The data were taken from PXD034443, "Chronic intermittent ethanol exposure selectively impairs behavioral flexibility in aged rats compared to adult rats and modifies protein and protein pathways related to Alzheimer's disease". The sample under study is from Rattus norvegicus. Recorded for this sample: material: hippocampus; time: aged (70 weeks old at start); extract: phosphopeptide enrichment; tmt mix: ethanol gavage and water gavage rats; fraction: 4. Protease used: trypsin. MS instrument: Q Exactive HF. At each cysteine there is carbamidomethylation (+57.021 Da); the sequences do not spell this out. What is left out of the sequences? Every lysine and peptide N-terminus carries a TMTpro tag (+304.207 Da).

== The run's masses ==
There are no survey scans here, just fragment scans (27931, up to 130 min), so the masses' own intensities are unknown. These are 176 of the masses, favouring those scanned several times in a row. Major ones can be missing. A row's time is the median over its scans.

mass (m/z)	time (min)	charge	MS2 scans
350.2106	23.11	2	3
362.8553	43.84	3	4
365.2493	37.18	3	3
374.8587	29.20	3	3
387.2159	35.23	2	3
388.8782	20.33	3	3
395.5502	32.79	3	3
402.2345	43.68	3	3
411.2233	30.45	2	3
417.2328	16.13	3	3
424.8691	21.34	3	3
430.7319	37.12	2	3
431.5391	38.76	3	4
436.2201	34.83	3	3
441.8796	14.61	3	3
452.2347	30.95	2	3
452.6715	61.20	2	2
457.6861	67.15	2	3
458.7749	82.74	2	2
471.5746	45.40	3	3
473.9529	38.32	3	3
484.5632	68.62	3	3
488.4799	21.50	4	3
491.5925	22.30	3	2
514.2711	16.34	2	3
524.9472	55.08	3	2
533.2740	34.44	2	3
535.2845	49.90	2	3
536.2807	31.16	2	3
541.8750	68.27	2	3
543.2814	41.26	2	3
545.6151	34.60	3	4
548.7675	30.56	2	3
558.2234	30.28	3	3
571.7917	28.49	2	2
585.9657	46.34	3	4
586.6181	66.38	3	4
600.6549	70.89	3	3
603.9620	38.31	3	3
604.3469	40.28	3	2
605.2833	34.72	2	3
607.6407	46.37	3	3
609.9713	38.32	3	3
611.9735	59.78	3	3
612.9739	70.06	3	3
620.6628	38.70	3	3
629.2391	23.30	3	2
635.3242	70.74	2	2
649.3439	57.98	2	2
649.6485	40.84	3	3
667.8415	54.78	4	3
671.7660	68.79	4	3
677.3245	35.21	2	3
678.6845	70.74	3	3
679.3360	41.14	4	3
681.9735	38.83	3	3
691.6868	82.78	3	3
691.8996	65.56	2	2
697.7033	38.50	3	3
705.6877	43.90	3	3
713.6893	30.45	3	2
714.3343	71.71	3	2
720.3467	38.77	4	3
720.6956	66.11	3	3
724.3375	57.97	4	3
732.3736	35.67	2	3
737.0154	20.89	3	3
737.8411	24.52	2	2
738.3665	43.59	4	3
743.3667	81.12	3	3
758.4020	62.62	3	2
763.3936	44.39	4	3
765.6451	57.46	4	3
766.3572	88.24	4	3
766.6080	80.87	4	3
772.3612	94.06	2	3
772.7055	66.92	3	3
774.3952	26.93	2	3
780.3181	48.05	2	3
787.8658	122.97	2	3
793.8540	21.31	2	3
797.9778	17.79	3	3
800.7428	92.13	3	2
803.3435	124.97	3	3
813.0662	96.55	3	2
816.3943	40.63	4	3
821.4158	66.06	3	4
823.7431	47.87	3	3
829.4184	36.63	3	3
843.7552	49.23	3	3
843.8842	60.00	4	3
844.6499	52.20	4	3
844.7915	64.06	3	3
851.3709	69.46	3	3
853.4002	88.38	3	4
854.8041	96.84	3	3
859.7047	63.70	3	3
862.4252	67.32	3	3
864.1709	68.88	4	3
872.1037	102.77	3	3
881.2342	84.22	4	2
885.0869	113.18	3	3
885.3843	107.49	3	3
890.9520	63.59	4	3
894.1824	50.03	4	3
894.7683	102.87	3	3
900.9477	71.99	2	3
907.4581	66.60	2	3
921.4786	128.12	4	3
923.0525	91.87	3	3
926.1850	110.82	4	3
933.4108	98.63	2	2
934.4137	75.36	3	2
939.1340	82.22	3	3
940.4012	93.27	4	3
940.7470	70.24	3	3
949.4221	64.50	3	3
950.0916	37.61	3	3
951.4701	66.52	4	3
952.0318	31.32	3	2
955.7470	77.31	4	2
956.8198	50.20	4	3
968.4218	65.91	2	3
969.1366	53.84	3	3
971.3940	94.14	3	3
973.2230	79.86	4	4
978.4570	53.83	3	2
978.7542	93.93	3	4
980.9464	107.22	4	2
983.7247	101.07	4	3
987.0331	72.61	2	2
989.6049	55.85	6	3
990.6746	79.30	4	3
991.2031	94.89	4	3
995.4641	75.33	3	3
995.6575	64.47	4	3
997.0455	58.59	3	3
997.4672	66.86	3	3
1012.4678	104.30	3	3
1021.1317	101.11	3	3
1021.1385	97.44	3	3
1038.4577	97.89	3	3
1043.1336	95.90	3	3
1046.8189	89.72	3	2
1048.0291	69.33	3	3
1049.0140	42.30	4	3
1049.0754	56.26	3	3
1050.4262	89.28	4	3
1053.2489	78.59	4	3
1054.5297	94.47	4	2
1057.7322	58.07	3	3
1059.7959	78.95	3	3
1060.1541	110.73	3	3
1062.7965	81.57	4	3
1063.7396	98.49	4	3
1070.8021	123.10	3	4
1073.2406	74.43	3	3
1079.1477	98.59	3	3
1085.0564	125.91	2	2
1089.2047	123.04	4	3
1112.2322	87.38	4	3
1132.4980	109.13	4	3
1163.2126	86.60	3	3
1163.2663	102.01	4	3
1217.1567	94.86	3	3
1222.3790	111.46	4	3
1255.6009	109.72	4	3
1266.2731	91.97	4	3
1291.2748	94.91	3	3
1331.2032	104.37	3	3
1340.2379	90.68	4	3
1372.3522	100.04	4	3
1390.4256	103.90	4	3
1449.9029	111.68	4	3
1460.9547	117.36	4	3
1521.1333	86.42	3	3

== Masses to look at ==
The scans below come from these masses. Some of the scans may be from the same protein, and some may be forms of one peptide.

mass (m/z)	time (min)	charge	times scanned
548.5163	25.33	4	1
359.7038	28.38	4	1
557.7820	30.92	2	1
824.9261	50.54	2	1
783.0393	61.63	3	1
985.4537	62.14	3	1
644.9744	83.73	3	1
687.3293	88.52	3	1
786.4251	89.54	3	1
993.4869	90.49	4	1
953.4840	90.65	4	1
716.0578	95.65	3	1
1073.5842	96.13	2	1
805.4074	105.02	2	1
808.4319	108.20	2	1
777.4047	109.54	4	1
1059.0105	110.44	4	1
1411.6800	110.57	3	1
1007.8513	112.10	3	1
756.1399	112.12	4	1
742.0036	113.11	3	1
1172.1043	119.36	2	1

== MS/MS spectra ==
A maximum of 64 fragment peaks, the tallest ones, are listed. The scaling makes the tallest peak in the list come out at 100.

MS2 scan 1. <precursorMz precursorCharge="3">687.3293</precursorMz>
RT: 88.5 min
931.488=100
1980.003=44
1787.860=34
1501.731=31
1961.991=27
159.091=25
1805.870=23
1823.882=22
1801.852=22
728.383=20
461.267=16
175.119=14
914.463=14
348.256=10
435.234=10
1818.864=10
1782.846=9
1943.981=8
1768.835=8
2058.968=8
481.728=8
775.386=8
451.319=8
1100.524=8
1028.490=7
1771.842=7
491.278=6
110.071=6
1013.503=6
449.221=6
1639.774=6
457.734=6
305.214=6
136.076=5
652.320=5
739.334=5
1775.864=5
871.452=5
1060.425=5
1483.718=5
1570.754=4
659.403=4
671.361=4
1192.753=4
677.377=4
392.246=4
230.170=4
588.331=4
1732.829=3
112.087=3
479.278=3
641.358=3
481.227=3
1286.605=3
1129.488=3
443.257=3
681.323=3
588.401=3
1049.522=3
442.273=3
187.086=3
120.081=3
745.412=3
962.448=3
Fragment annotation:
y1: 175.119
y3: 435.234
y6: 745.412
y7: 931.488
y10^2: 652.320
y12: 1501.731
b1: 392.246
b7: 1129.488
y5-NH3: 671.361
y6-NH3: 728.383
y7-NH3: 914.463
y7-NH3^2: 457.734
y9-NH3: 1100.524
y10-NH3: 1286.605
y12-H2O: 1483.718
y13-H3PO4: 1570.754
b2-H3PO4: 461.267
b4-H2O: 739.334
prec-H2O^3: 681.323
imm. R-NH3: 112.087
imm. Y: 136.076
imm. W: 159.091
cleaved tag: 305.214
Likeliest peptide: SS(ph)PTWADWGPRPYR
Estimated confidence: 90%
Alternatives: SSPT(ph)WADWGPRPYR (prob. 5%)

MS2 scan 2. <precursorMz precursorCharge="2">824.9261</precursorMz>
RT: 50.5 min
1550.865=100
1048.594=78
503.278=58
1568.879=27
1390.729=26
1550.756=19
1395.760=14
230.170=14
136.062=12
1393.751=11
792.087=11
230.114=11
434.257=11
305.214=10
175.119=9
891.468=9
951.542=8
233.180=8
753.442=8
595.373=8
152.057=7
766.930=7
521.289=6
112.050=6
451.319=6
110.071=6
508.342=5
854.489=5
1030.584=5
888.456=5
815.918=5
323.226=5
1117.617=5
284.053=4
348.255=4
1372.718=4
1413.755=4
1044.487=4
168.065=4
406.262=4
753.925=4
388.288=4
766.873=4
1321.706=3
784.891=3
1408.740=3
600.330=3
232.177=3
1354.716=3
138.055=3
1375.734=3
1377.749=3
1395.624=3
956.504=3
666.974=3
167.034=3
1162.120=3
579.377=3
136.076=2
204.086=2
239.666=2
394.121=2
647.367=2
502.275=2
Fragment annotation:
y1: 451.319
y2: 508.342
y3: 595.373
y5: 753.442
y6: 854.489
y7: 951.542
y8: 1048.594
b1: 434.257
y8-H2O: 1030.584
y9-H3PO4: 1117.617
b2-H3PO4: 503.278
b3-H3PO4: 600.330
b7-H3PO4: 956.504
a1: 406.262
prec-H2O^2: 815.918
cleaved tag: 305.214
Likeliest peptide: ES(ph)PPTGTSGK
Estimated confidence: 99%

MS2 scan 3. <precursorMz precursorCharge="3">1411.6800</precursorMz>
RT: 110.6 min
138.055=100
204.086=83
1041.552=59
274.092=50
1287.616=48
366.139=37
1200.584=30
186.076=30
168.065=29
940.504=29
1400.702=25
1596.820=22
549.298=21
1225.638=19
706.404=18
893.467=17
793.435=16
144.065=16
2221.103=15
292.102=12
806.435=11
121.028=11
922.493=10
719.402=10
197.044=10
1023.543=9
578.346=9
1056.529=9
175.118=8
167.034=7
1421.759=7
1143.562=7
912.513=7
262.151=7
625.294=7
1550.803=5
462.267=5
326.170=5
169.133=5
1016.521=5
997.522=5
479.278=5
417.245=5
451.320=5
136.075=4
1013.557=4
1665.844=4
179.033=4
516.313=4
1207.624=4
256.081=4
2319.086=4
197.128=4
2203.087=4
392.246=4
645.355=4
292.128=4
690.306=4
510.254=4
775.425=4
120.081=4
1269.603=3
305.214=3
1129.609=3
Fragment annotation:
y1: 175.118
y2: 262.151
y4: 462.267
y5: 549.298
y7: 719.402
y8: 806.435
y9: 893.467
y10: 1056.529
y11: 1143.562
y12: 1200.584
y13: 1287.616
y14: 1400.702
y16: 1596.820
y23: 2319.086
b1: 392.246
b2: 479.278
b3: 578.346
b4: 706.404
b5: 793.435
b6: 940.504
b7: 1041.552
b9: 1225.638
b11: 1421.759
b12: 1550.803
y6-NH3: 645.355
y13-H2O: 1269.603
y17-H3PO4: 1665.844
y23-H3PO4: 2221.103
b5-H2O: 775.425
b6-H2O: 922.493
b7-H2O: 1023.543
b9-H2O: 1207.624
a6: 912.513
a7: 1013.557
int. PV-CO: 169.133
int. PV: 197.128
int. PVE: 326.170
int. PSPVE: 510.254
int. PVEYNS: 690.306
imm. F: 120.081
imm. Y: 136.075
cleaved tag: 305.214
Likeliest peptide: SSVQSFTPSPVEYNSPGLSSNS(ph)PVLSGSYSSGISSLSR
Estimated confidence: 85%
Alternatives: SSVQSFTPSPVEYNSPGLS(ph)SNSPVLSGSYSSGISSLSR (prob. 5%); SSVQSFTPSPVEYNSPGLSS(ph)NSPVLSGSYSSGISSLSR (prob. 5%)

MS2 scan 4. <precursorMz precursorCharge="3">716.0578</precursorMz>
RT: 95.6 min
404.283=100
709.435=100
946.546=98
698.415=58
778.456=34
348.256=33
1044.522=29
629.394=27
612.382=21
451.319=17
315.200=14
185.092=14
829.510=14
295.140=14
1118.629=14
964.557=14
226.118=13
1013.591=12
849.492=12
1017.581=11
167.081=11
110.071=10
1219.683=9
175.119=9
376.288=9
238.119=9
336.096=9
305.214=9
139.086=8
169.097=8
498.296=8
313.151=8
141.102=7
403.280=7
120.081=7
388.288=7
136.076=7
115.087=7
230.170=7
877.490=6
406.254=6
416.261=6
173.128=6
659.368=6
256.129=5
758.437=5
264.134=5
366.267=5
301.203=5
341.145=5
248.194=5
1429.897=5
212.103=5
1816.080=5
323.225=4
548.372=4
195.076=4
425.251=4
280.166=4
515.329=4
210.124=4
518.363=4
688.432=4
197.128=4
Fragment annotation:
y1: 175.119
y3: 416.261
y4: 515.329
y5: 612.382
y6: 709.435
y9: 1044.522
b1: 404.283
b3: 629.394
b5: 829.510
y7-H3PO4: 778.456
y8-H3PO4: 849.492
y8-H3PO4^2: 425.251
y9-H3PO4: 946.546
y10-H3PO4: 1017.581
y11-H3PO4: 1118.629
y12-H3PO4: 1219.683
b4-H2O: 698.415
b7-H2O: 1013.591
a1: 376.288
int. AP-CO: 141.102
int. AP: 169.097
int. PV: 197.128
int. PQ: 226.118
int. PQS-H2O: 295.140
int. PQS: 313.151
int. PAS(ph): 336.096
cleaved tag: 305.214
Likeliest peptide: VPQSLTTAPAS(ph)PPVLQR
Estimated confidence: 99%

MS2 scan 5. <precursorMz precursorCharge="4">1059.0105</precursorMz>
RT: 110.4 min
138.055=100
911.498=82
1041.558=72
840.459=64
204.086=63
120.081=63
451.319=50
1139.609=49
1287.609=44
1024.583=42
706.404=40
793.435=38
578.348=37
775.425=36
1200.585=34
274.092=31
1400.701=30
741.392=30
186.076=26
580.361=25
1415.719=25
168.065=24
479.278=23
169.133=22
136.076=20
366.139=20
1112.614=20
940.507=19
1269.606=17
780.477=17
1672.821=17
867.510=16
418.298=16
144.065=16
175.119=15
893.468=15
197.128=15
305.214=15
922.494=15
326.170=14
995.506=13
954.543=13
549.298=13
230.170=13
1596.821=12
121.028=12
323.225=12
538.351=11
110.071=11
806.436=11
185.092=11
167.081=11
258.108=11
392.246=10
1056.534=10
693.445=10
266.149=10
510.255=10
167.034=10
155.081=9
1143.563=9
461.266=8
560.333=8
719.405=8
The same neutral mass as scan 3, in a different charge state and at about the same time. A modification may sit on another residue here, which would move the fragments between the two sites. Recurring here: that scan's y8, y9, y10, y11, y12, y13, y14 and y16.
Fragment annotation:
y1: 175.119
y5: 549.298
y7: 719.405
y8: 806.436
y9: 893.468
y10: 1056.534
y11: 1143.563
y12: 1200.585
y13: 1287.609
y14: 1400.701
y16: 1596.821
b1: 392.246
b2: 479.278
b3: 578.348
b4: 706.404
b5: 793.435
b6: 940.507
b7: 1041.558
y5-H2O^2: 266.149
y13-H2O: 1269.606
b2-H2O: 461.266
b3-H2O: 560.333
b5-H2O: 775.425
b6-H2O: 922.494
int. PG: 155.081
int. SP-H2O: 167.081
int. PV-CO: 169.133
int. SP: 185.092
int. PV: 197.128
int. PVE: 326.170
imm. F: 120.081
imm. Y: 136.076
cleaved tag: 305.214
Likeliest peptide: SSVQSFTPS(ph)PVEYNSPGLSSNSPVLSGSYSSGISSLSR
Estimated confidence: 60%
Alternatives: SSVQSFTPSPVEYNS(ph)PGLSSNSPVLSGSYSSGISSLSR (prob. 10%); SSVQSFTPSPVEYNSPGLSSNS(ph)PVLSGSYSSGISSLSR (prob. 10%); other (prob. 20%)

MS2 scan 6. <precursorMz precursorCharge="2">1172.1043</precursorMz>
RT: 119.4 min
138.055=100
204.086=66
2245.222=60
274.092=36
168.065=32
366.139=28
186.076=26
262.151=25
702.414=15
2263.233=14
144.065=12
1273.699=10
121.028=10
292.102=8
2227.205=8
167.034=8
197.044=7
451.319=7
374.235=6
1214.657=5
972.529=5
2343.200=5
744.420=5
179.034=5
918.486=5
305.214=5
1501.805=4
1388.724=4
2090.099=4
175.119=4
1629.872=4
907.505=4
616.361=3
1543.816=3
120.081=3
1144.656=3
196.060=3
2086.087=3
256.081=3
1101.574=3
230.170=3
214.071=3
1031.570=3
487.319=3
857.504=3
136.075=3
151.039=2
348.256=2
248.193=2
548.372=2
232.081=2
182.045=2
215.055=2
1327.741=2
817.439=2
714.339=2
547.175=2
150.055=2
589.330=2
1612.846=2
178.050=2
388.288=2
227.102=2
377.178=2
Fragment annotation:
y1: 175.119
y2: 262.151
y3: 377.178
y5: 589.330
y6: 702.414
y7: 817.439
y8: 918.486
y9: 1031.570
y10: 1144.656
y11: 1273.699
y12: 1388.724
y13: 1501.805
y14: 1629.872
b3: 714.339
y14-NH3: 1612.846
b2-H3PO4: 487.319
b3-H3PO4: 616.361
b4-H3PO4: 744.420
b5-H3PO4: 857.504
b6-H3PO4: 972.529
b7-H3PO4: 1101.574
b8-H3PO4: 1214.657
b9-H3PO4: 1327.741
b11-H3PO4: 1543.816
prec: 2343.200
cleaved tag: 305.214
Likeliest peptide: S(ph)LEQLDELITDLVIDSR
Estimated confidence: 99%

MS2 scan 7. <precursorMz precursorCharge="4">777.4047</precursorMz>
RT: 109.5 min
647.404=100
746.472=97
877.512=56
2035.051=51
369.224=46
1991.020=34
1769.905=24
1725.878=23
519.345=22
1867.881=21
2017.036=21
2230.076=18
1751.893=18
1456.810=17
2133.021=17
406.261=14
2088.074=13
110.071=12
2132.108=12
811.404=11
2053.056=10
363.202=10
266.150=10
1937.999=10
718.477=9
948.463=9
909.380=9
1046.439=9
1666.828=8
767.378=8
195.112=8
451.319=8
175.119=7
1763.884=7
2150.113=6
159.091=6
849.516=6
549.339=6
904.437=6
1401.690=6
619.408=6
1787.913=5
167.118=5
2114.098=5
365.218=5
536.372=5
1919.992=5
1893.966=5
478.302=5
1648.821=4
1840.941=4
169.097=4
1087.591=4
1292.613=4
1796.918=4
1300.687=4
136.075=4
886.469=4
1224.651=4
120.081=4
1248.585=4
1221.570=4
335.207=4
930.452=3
Fragment annotation:
y1: 175.119
y3: 369.224
y9: 909.380
y10: 1046.439
y18: 1867.881
y21: 2133.021
y22: 2230.076
b1: 406.261
b2: 519.345
b3: 647.404
b4: 746.472
b5: 877.512
y9-H3PO4: 811.404
y10-H3PO4: 948.463
y12-H3PO4: 1221.570
y13-H3PO4: 1292.613
y18-H3PO4: 1769.905
y19-H3PO4: 1840.941
y20-H3PO4: 1937.999
y21-H3PO4: 2035.051
y22-H3PO4: 2132.108
a3: 619.408
a4: 718.477
a5: 849.516
int. PP-CO: 167.118
int. PA: 169.097
int. PP: 195.112
int. PPA: 266.150
int. PPPA: 363.202
int. PGPL: 365.218
int. PGPLL: 478.302
int. PGPLLA: 549.339
imm. H: 110.071
imm. W: 159.091
Likeliest peptide: TLQVMPPPAPGPLLASWHGGTGTS(ph)PPR
Estimated confidence: 80%
Alternatives: TLQVMPPPAPGPLLASWHGGT(ph)GTSPPR (prob. 10%); TLQVMPPPAPGPLLASWHGGTGT(ph)SPPR (prob. 5%)

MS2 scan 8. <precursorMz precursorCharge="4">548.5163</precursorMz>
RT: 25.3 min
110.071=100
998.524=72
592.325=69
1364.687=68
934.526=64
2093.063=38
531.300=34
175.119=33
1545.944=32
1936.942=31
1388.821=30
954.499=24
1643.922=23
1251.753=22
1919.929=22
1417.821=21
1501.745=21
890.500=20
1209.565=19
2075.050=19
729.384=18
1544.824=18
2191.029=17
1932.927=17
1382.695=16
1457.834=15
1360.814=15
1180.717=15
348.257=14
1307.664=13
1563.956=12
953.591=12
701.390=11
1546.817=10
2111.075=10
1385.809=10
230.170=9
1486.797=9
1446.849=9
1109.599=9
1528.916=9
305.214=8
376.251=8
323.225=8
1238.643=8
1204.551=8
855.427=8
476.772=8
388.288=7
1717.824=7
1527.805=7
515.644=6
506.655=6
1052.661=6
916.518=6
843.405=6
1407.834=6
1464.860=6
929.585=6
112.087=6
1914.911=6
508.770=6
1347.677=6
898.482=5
Fragment annotation:
y1: 175.119
y6: 1109.599
y7: 1238.643
b1: 376.251
b3: 592.325
b4: 729.384
y8-H3PO4: 1307.664
y9-H3PO4: 1364.687
y10-H3PO4: 1501.745
y12-H3PO4: 1717.824
b6-H3PO4: 855.427
a1: 348.257
a4: 701.390
prec: 2191.029
imm. H: 110.071
imm. R-NH3: 112.087
cleaved tag: 305.214
Likeliest peptide: ATDHGS(ph)ESDKHYR
Estimated confidence: 98%

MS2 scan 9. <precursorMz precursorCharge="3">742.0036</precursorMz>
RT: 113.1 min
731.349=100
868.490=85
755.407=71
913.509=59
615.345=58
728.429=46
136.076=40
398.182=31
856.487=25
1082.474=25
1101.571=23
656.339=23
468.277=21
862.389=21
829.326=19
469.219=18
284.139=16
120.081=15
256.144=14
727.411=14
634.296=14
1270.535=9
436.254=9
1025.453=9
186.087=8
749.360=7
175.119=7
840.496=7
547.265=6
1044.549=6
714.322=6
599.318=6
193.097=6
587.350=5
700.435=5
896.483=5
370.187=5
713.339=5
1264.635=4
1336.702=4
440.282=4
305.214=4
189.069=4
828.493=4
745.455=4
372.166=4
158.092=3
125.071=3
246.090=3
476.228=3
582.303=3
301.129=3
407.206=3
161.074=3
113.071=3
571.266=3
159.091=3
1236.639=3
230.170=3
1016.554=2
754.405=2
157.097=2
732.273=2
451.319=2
Fragment annotation:
y1: 175.119
y3: 407.206
y6: 732.273
y7: 829.326
b1: 468.277
b2: 615.345
b3: 728.429
b4: 856.487
b5: 913.509
b6: 1044.549
b7: 1101.571
b8: 1264.635
y1-NH3: 158.092
y4-H3PO4: 476.228
y5-H3PO4: 547.265
y6-H3PO4: 634.296
y7-H3PO4: 731.349
y8-H3PO4: 862.389
y9-H3PO4: 1025.453
y10-H3PO4: 1082.474
y12-H3PO4: 1270.535
b5-NH3: 896.483
a1: 440.282
a2: 587.350
a3: 700.435
a4: 828.493
a6: 1016.554
a8: 1236.639
int. GM-CO: 161.074
int. QG: 186.087
int. GM: 189.069
int. GMG: 246.090
imm. F: 120.081
imm. Y: 136.076
cleaved tag: 305.214
Likeliest peptide: YFLQGMGYMPSAS(ph)MTR
Estimated confidence: 95%

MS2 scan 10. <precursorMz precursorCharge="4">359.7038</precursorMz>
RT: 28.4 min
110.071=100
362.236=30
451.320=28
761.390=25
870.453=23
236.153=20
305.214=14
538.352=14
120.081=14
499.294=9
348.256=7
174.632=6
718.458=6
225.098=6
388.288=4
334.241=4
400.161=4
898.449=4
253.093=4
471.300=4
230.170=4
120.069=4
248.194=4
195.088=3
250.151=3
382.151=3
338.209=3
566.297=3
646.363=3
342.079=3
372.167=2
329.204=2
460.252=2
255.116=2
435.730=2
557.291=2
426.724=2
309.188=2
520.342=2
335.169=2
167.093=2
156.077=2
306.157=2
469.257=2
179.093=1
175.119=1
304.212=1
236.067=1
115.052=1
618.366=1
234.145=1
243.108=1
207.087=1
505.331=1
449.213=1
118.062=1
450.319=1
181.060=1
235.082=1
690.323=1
Fragment annotation:
y1: 451.320
y2: 538.352
y3^2: 338.209
y5^2: 469.257
b1: 362.236
b2: 499.294
b2^2: 250.151
b3: 646.363
b4: 761.390
b5: 898.449
y2-H2O: 520.342
y3-H2O^2: 329.204
y5-H2O^2: 460.252
a1: 334.241
a2: 471.300
a3: 618.366
a5: 870.453
int. HS-H2O: 207.087
int. HS: 225.098
int. DH: 253.093
int. HFD: 400.161
imm. H: 110.071
imm. F: 120.081
cleaved tag: 305.214
Likeliest peptide: GHFDHSK
Estimated confidence: 99%

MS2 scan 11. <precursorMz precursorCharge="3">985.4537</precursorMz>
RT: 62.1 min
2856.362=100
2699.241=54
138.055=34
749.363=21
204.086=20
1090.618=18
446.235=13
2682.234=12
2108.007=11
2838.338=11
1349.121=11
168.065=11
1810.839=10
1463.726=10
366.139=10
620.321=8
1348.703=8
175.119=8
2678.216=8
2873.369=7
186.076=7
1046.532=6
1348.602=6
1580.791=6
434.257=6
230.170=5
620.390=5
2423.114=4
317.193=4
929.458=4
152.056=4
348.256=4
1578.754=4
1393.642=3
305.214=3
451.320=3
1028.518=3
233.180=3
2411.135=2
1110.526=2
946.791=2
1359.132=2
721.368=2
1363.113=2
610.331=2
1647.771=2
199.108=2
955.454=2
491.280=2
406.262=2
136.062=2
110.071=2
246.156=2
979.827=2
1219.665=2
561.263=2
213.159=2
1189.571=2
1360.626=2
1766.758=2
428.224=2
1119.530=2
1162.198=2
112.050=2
Fragment annotation:
y1: 175.119
y2: 246.156
y3: 317.193
y4: 446.235
y5: 561.263
y7: 1090.618
y8: 1219.665
y8^2: 610.331
y9: 1348.703
y10: 1463.726
y11: 1578.754
b1: 434.257
b2: 491.280
b3: 620.321
b4: 749.363
b7: 1046.532
y4-H2O: 428.224
y12-H3PO4: 1647.771
y13-H3PO4: 1810.839
y14-H3PO4^2: 955.454
y16-H3PO4: 2108.007
y19-H3PO4: 2423.114
b6-H2O: 929.458
b7-H2O: 1028.518
b10-H3PO4: 1393.642
b13-H3PO4: 1766.758
b16-H3PO4: 2411.135
b19-H3PO4: 2682.234
a1: 406.262
a4: 721.368
cleaved tag: 305.214
Likeliest peptide: EGEEPTVYS(ph)DDEEPKDEAAR
Estimated confidence: 99%

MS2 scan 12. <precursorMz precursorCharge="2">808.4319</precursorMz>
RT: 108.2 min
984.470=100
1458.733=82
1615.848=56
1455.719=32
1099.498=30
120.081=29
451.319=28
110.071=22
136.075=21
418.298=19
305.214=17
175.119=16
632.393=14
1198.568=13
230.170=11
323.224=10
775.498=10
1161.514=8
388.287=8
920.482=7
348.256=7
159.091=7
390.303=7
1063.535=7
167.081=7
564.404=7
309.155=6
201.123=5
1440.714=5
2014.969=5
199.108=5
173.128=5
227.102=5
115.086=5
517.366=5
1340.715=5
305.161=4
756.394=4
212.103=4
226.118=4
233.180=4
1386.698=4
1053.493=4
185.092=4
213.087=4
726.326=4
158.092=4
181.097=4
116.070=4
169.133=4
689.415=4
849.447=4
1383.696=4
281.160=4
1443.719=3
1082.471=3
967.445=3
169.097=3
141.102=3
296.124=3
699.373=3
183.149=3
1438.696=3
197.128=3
Fragment annotation:
y1: 175.119
y8: 984.470
y9: 1099.498
y10: 1198.568
b1: 418.298
b2: 517.366
b3: 632.393
b4: 689.415
b5: 849.447
b6: 920.482
y1-NH3: 158.092
y2-NH3: 305.161
y8-NH3: 967.445
y9-NH3: 1082.471
a1: 390.303
prec: 1615.848
imm. F: 120.081
cleaved tag: 305.214
Likeliest peptide: LVN(deam)GCALNFFR
Estimated confidence: 99%

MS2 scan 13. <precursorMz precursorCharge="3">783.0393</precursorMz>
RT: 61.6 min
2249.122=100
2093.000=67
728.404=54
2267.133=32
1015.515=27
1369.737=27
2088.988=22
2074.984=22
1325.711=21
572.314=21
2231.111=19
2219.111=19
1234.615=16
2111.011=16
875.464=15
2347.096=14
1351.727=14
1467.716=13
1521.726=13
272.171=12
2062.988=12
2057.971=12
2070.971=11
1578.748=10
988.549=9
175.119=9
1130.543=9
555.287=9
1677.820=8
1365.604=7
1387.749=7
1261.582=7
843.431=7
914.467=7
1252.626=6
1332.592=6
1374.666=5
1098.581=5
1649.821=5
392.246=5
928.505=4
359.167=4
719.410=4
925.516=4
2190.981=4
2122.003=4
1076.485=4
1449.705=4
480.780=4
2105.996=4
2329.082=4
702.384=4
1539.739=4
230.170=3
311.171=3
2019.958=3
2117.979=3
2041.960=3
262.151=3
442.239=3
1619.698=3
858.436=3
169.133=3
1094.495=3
Fragment annotation:
y1: 175.119
y2: 262.151
y5: 572.314
y7: 728.404
y8: 843.431
y9: 914.467
y10: 1015.515
y11: 1130.543
y12: 1261.582
y13: 1374.666
b4: 719.410
b9: 1332.592
b12: 1619.698
y3-NH3: 359.167
y5-NH3: 555.287
b4-NH3: 702.384
b6-H3PO4: 875.464
b7-H3PO4: 988.549
b9-H3PO4: 1234.615
b12-H3PO4: 1521.726
b13-H3PO4: 1578.748
b14-H3PO4: 1677.820
prec: 2347.096
int. PVN: 311.171
Likeliest peptide: GSNRSS(ph)LMDTADGVPVNSR
Estimated confidence: 60%
Alternatives: GSNRS(ph)SLMDTADGVPVNSR (prob. 35%)

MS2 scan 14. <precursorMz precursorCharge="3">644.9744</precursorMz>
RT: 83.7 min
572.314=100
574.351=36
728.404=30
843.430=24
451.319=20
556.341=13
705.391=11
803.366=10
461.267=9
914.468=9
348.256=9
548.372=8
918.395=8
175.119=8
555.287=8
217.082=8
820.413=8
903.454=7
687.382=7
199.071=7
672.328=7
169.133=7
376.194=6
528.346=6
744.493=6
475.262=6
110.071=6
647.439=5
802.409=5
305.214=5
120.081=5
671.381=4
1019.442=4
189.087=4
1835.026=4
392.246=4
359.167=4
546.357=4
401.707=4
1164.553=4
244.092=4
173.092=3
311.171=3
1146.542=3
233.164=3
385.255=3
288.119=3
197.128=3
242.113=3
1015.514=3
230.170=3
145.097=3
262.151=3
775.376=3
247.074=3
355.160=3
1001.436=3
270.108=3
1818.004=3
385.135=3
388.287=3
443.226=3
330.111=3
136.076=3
Fragment annotation:
y1: 175.119
y2: 262.151
y3: 376.194
y4: 475.262
y5: 572.314
y6: 671.381
y7: 728.404
y8: 843.430
y9: 914.468
y10: 1015.514
b1: 392.246
b3: 672.328
b4: 803.366
b5: 918.395
b6: 1019.442
y3-NH3: 359.167
y5-NH3: 555.287
b2-H3PO4: 461.267
b3-H3PO4: 574.351
b4-H3PO4: 705.391
b5-H3PO4: 820.413
b6-H2O: 1001.436
b9-H3PO4: 1164.553
a4: 775.376
int. TA-CO: 145.097
int. VP-CO: 169.133
int. TA: 173.092
int. DT-CO: 189.087
int. VP: 197.128
int. DT-H2O: 199.071
int. DT: 217.082
int. ADG: 244.092
int. MD: 247.074
int. DTA-H2O: 270.108
int. DTA: 288.119
int. PVN: 311.171
cleaved tag: 305.214
Likeliest peptide: SS(ph)LMDTADGVPVNSR
Estimated confidence: 98%

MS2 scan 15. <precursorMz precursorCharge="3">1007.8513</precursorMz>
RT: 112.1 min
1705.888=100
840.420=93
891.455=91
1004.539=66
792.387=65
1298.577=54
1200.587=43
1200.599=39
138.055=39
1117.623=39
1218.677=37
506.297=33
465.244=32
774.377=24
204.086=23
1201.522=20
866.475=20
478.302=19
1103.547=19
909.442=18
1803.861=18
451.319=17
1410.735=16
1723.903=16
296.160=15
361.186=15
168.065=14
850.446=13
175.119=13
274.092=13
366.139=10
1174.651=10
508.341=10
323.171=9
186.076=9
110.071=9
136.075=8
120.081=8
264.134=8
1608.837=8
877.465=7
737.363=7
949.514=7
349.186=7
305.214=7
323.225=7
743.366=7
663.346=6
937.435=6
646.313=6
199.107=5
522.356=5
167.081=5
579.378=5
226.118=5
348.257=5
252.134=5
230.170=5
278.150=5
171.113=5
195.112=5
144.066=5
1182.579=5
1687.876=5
Fragment annotation:
y1: 175.119
y6: 646.313
y7: 743.366
y8: 840.420
y11: 1201.522
y12: 1298.577
y17: 1803.861
b1: 465.244
b3: 663.346
b4: 792.387
b5: 891.455
b6: 1004.539
b7: 1117.623
b8: 1218.677
y9-H3PO4: 909.442
y11-H3PO4: 1103.547
y12-H3PO4: 1200.599
y14-H3PO4: 1410.735
y16-H3PO4: 1608.837
y17-H3PO4: 1705.888
b4-H2O: 774.377
int. PT-CO: 171.113
int. PP: 195.112
int. PT: 199.107
int. TPP-H2O: 278.150
int. TPP: 296.160
int. PPTPL: 506.297
cleaved tag: 305.214
Likeliest peptide: CPTEVLLTPPTPLPPPS(ph)PPPASTDR
Estimated confidence: 99%

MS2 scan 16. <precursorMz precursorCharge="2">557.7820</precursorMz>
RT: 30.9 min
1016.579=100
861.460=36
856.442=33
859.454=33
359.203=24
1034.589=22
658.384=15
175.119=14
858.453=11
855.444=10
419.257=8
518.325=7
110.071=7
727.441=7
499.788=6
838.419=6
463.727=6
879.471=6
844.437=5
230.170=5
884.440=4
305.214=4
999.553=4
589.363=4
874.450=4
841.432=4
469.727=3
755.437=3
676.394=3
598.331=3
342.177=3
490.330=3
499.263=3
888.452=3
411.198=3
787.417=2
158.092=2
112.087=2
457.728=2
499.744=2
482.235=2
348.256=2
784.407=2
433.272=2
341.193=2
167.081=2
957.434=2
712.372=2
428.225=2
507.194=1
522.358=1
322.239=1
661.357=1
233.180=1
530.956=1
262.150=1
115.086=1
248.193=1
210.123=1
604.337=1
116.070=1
Fragment annotation:
y1: 175.119
y2: 262.150
y3: 359.203
b1: 419.257
b2: 518.325
b3: 589.363
y1-NH3: 158.092
y3-H2O: 341.193
y3-NH3: 342.177
y4-H3PO4: 428.225
y5-H3PO4: 499.263
y6-H3PO4: 598.331
b4-H3PO4: 658.384
b5-H3PO4: 755.437
a2: 490.330
imm. R-NH3: 112.087
cleaved tag: 305.214
Likeliest peptide: NVAS(ph)PSR
Estimated confidence: 99%

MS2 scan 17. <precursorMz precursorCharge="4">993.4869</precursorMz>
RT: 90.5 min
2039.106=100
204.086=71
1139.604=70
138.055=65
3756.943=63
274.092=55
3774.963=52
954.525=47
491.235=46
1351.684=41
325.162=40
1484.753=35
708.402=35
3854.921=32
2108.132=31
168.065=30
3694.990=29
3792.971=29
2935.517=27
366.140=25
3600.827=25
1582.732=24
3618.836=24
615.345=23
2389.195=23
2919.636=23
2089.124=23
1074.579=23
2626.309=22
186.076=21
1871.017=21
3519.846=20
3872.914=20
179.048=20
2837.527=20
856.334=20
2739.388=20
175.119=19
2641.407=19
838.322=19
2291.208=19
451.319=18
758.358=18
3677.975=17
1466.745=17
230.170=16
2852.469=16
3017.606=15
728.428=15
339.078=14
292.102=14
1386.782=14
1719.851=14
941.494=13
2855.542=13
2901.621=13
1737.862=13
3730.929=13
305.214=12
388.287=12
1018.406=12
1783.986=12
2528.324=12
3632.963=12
Fragment annotation:
y1: 179.048
y2: 339.078
y11: 1018.406
b19: 2626.309
b20: 2739.388
b21: 2852.469
b19-H3PO4: 2528.324
b20-H3PO4: 2641.407
b22-H3PO4: 2855.542
b22-H2O: 2935.517
cleaved tag: 305.214
Likeliest peptide: KLQLGTS(ph)QEGQGQTASHGELLTPTAGGPAAGCC
Estimated confidence: 25%
Alternatives: KLQLGT(ph)SQEGQGQTASHGELLTPTAGGPAAGCC (prob. 15%); KLQLGTSQEGQGQTAS(ph)HGELLTPTAGGPAAGCC (prob. 10%); KLQLGTSQEGQGQT(ph)ASHGELLTPTAGGPAAGCC (prob. 5%); other (prob. 45%)

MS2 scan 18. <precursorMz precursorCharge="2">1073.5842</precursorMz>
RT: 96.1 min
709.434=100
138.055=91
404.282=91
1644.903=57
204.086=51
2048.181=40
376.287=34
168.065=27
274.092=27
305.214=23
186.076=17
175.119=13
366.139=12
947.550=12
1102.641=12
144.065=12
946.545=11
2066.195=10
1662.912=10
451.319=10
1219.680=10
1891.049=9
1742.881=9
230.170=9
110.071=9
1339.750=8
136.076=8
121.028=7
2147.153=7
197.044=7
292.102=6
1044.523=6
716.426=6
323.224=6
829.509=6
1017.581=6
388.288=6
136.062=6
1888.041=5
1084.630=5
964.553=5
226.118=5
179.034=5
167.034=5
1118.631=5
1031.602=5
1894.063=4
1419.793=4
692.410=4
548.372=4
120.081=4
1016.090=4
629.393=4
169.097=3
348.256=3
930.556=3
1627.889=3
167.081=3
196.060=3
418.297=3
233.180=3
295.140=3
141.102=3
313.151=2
Same neutral mass as scan 4, in a different charge state and at about the same time. The peaks in common include that scan's b1, b3, b5, y1, y6 and y9.
Fragment annotation:
y1: 175.119
y6: 709.434
y9: 1044.523
y16: 1742.881
b1: 404.282
b3: 629.393
b4: 716.426
b5: 829.509
b6: 930.556
b7: 1031.602
b8: 1102.641
y6-NH3: 692.410
y9-H3PO4: 946.545
y10-H3PO4: 1017.581
y11-H3PO4: 1118.631
y12-H3PO4: 1219.680
y14-H3PO4: 1419.793
y16-H3PO4: 1644.903
b8-H2O: 1084.630
b11-H3PO4: 1339.750
a1: 376.287
int. AP-CO: 141.102
int. AP: 169.097
int. PQ: 226.118
int. PQS-H2O: 295.140
int. PQS: 313.151
cleaved tag: 305.214
y9-H3PO4 13C: 947.550
Likeliest peptide: VPQSLTTAPAS(ph)PPVLQR
Estimated confidence: 99%

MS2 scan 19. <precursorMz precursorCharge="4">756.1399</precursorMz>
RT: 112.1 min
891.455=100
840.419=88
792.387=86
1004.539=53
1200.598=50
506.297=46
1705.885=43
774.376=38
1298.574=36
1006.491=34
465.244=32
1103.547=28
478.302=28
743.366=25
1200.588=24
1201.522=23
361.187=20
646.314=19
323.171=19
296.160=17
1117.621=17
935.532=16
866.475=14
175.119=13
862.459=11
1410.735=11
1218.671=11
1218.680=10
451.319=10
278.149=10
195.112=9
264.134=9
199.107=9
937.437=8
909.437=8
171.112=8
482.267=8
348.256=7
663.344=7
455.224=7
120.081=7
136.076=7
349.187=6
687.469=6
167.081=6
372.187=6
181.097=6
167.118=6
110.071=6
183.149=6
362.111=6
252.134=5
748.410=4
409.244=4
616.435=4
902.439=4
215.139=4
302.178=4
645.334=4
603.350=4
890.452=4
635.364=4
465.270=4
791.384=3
Same neutral mass as scan 15, at another charge and at about the same time. The peaks in common include that scan's b7, b8, y1, y6, y7, y8, y11 and y12.
Fragment annotation:
y1: 175.119
y6: 646.314
y7: 743.366
y7^2: 372.187
y8: 840.419
y11: 1201.522
y12: 1298.574
y17^2: 902.439
b1: 465.244
b3: 663.344
b4: 792.387
b5: 891.455
b6: 1004.539
b7: 1117.621
b8: 1218.671
y9-H3PO4: 909.437
y9-H3PO4^2: 455.224
y10-H3PO4: 1006.491
y11-H3PO4: 1103.547
y12-H3PO4: 1200.598
y14-H3PO4: 1410.735
y17-H3PO4: 1705.885
b3-H2O: 645.334
b4-H2O: 774.376
int. PP-CO: 167.118
int. PT-CO: 171.112
int. PT-H2O: 181.097
int. PP: 195.112
int. PT: 199.107
int. LT: 215.139
int. TPP-H2O: 278.149
int. TPP: 296.160
int. PPS(ph): 362.111
int. LTPP: 409.244
int. PPTPL: 506.297
int. PPTPLP: 603.350
Likeliest peptide: CPTEVLLTPPTPLPPPS(ph)PPPASTDR
Estimated confidence: 99%

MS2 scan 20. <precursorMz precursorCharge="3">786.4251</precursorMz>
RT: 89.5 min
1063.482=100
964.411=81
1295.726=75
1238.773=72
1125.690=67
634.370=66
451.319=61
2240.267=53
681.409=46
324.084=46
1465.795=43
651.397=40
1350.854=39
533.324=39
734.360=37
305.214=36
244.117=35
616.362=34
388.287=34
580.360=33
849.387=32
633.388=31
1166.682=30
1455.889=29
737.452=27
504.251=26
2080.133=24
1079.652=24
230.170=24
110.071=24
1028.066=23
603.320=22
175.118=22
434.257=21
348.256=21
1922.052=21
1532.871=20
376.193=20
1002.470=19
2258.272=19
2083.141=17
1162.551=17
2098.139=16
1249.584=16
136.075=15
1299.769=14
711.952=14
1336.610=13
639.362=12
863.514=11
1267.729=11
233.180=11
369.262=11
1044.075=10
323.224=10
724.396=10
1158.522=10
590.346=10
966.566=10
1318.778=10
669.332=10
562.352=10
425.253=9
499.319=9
Fragment annotation:
y1: 451.319
y2: 580.360
y3: 681.409
b6: 966.566
b7: 1079.652
b8: 1166.682
b9: 1295.726
y2-H2O: 562.352
y5-H3PO4: 863.514
b9-H2O^2: 639.362
b11-H3PO4: 1465.795
a9: 1267.729
imm. Y: 136.075
cleaved tag: 305.214
Likeliest peptide: RYAALSLSETS(ph)LTEK
Estimated confidence: 90%
Alternatives: RYAALSLSET(ph)SLTEK (prob. 5%)

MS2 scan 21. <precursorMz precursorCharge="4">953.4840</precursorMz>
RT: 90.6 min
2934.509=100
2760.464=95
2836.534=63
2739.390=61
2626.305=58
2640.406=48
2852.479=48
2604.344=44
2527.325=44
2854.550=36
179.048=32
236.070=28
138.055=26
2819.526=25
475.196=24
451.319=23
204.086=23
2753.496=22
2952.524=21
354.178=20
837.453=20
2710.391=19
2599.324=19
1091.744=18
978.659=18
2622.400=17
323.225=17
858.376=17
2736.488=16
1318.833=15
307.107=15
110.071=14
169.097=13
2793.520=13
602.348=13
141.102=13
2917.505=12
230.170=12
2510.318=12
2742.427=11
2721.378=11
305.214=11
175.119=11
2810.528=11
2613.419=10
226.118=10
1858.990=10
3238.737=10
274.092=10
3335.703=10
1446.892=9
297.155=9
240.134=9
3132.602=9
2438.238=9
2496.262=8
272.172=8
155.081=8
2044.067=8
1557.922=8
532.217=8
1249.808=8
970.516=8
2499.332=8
Fragment annotation:
y1: 179.048
y2: 236.070
y3: 307.107
y5: 475.196
y6: 532.217
y10: 858.376
b3: 978.659
b4: 1091.744
b6: 1249.808
b9^2: 837.453
b11: 1858.990
b13: 2044.067
b19: 2626.305
b20: 2739.390
b21: 2852.479
b7-H3PO4: 1318.833
b8-H3PO4: 1446.892
b20-H2O: 2721.378
b27-H3PO4: 3238.737
int. GPA: 226.118
int. PAA: 240.134
int. GPAA: 297.155
imm. H: 110.071
cleaved tag: 305.214
Likeliest peptide: KLQLGTS(ph)QEGQGQTASHGELLTPTAGGPAAGC
Estimated confidence: 95%

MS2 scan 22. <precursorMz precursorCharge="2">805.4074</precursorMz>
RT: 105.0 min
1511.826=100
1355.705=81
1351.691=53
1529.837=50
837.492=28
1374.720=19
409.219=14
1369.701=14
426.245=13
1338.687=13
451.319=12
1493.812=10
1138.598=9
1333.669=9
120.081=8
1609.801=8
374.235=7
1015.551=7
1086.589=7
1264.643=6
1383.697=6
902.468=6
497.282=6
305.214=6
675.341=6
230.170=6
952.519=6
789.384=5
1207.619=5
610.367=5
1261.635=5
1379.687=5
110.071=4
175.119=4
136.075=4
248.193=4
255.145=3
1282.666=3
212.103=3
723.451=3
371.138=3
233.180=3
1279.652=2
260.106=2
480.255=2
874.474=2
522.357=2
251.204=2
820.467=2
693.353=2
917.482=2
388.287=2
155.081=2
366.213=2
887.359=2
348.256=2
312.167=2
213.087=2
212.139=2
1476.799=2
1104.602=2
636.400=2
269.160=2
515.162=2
Fragment annotation:
y1: 175.119
y4: 426.245
y5: 497.282
y6: 610.367
y7: 723.451
y8: 837.492
y9: 952.519
y10: 1138.598
b4: 887.359
y2-NH3: 255.145
y3-NH3: 312.167
y4-NH3: 409.219
y5-NH3: 480.255
y8-NH3: 820.467
b3-H3PO4: 675.341
b4-H3PO4: 789.384
b5-H3PO4: 902.468
b6-H3PO4: 1015.551
b7-H3PO4: 1086.589
prec: 1609.801
cleaved tag: 305.214
Likeliest peptide: S(ph)WDNILAPGPR
Estimated confidence: 99%

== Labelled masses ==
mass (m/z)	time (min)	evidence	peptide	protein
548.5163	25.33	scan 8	ATDHGS(ph)ESDKHYR	Opa1
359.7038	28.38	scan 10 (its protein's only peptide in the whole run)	GHFDHSK	Surf1 (rests on one peptide)
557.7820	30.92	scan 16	NVAS(ph)PSR	Opa1
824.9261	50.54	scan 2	ES(ph)PPTGTSGK	Stac2
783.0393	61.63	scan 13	GSNRSS(ph)LMDTADGVPVNSR (site uncertain)	Dip2b
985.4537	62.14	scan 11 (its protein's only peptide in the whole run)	EGEEPTVYS(ph)DDEEPKDEAAR	Pgrmc1 (rests on one peptide)
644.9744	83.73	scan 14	SS(ph)LMDTADGVPVNSR	Dip2b
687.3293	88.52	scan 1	SS(ph)PTWADWGPRPYR (site uncertain)	Ajm1
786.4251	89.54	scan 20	RYAALSLSETS(ph)LTEK (site uncertain)	Ajm1
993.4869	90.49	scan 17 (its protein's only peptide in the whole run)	KLQLGTS(ph)QEGQGQTASHGELLTPTAGGPAAGCC (only a guess)	Camk1, if the peptide is right (rests on one peptide)
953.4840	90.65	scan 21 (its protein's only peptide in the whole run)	KLQLGTS(ph)QEGQGQTASHGELLTPTAGGPAAGC	Camk1 (rests on one peptide)
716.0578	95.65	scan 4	VPQSLTTAPAS(ph)PPVLQR	Ajm1
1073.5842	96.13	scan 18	VPQSLTTAPAS(ph)PPVLQR	Ajm1
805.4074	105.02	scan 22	S(ph)WDNILAPGPR	Ajm1
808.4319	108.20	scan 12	LVN(deam)GCALNFFR	Ndufa8
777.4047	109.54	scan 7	TLQVMPPPAPGPLLASWHGGTGTS(ph)PPR (site uncertain)	Ajm1
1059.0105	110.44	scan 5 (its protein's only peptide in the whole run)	SSVQSFTPS(ph)PVEYNSPGLSSNSPVLSGSYSSGISSLSR (uncertain)	Dock4, if the peptide is right (rests on one peptide)
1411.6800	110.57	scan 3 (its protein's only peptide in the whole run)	SSVQSFTPSPVEYNSPGLSSNS(ph)PVLSGSYSSGISSLSR (site uncertain)	Dock4 (rests on one peptide)
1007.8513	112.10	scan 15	CPTEVLLTPPTPLPPPS(ph)PPPASTDR	Stac2
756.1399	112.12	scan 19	CPTEVLLTPPTPLPPPS(ph)PPPASTDR	Stac2
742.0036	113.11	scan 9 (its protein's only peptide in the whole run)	YFLQGMGYMPSAS(ph)MTR	Ndrg4 (or a close relative) (rests on one peptide)
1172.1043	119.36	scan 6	S(ph)LEQLDELITDLVIDSR	Ajm1

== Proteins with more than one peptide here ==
- Scans 1, 4, 6, 7, 18, 20 and 22: 6 peptides of Apical junction component 1 homolog (Ajm1, D3ZTF0). These scans cover residues 99-115, 397-437, 448-458, 502-516 and 576-592 of its 974 residues.
- Scans 2, 15 and 19: 2 peptides of SH3 and cysteine rich domain 2 (Stac2, A0A0G2JU98). These scans cover residues 62-86 and 191-200 of its 439 residues.
- Scans 8 and 16: 2 peptides of Dynamin-like GTPase OPA1, mitochondrial (Opa1, Q2TA68). These scans cover residues 195-207 and 475-481 of its 960 residues.
- Scans 13 and 14: 2 peptides of Disco-interacting protein 2 homolog B (Dip2b, A0ABK0M0J6). These scans cover residues 251-269 of its 1618 residues.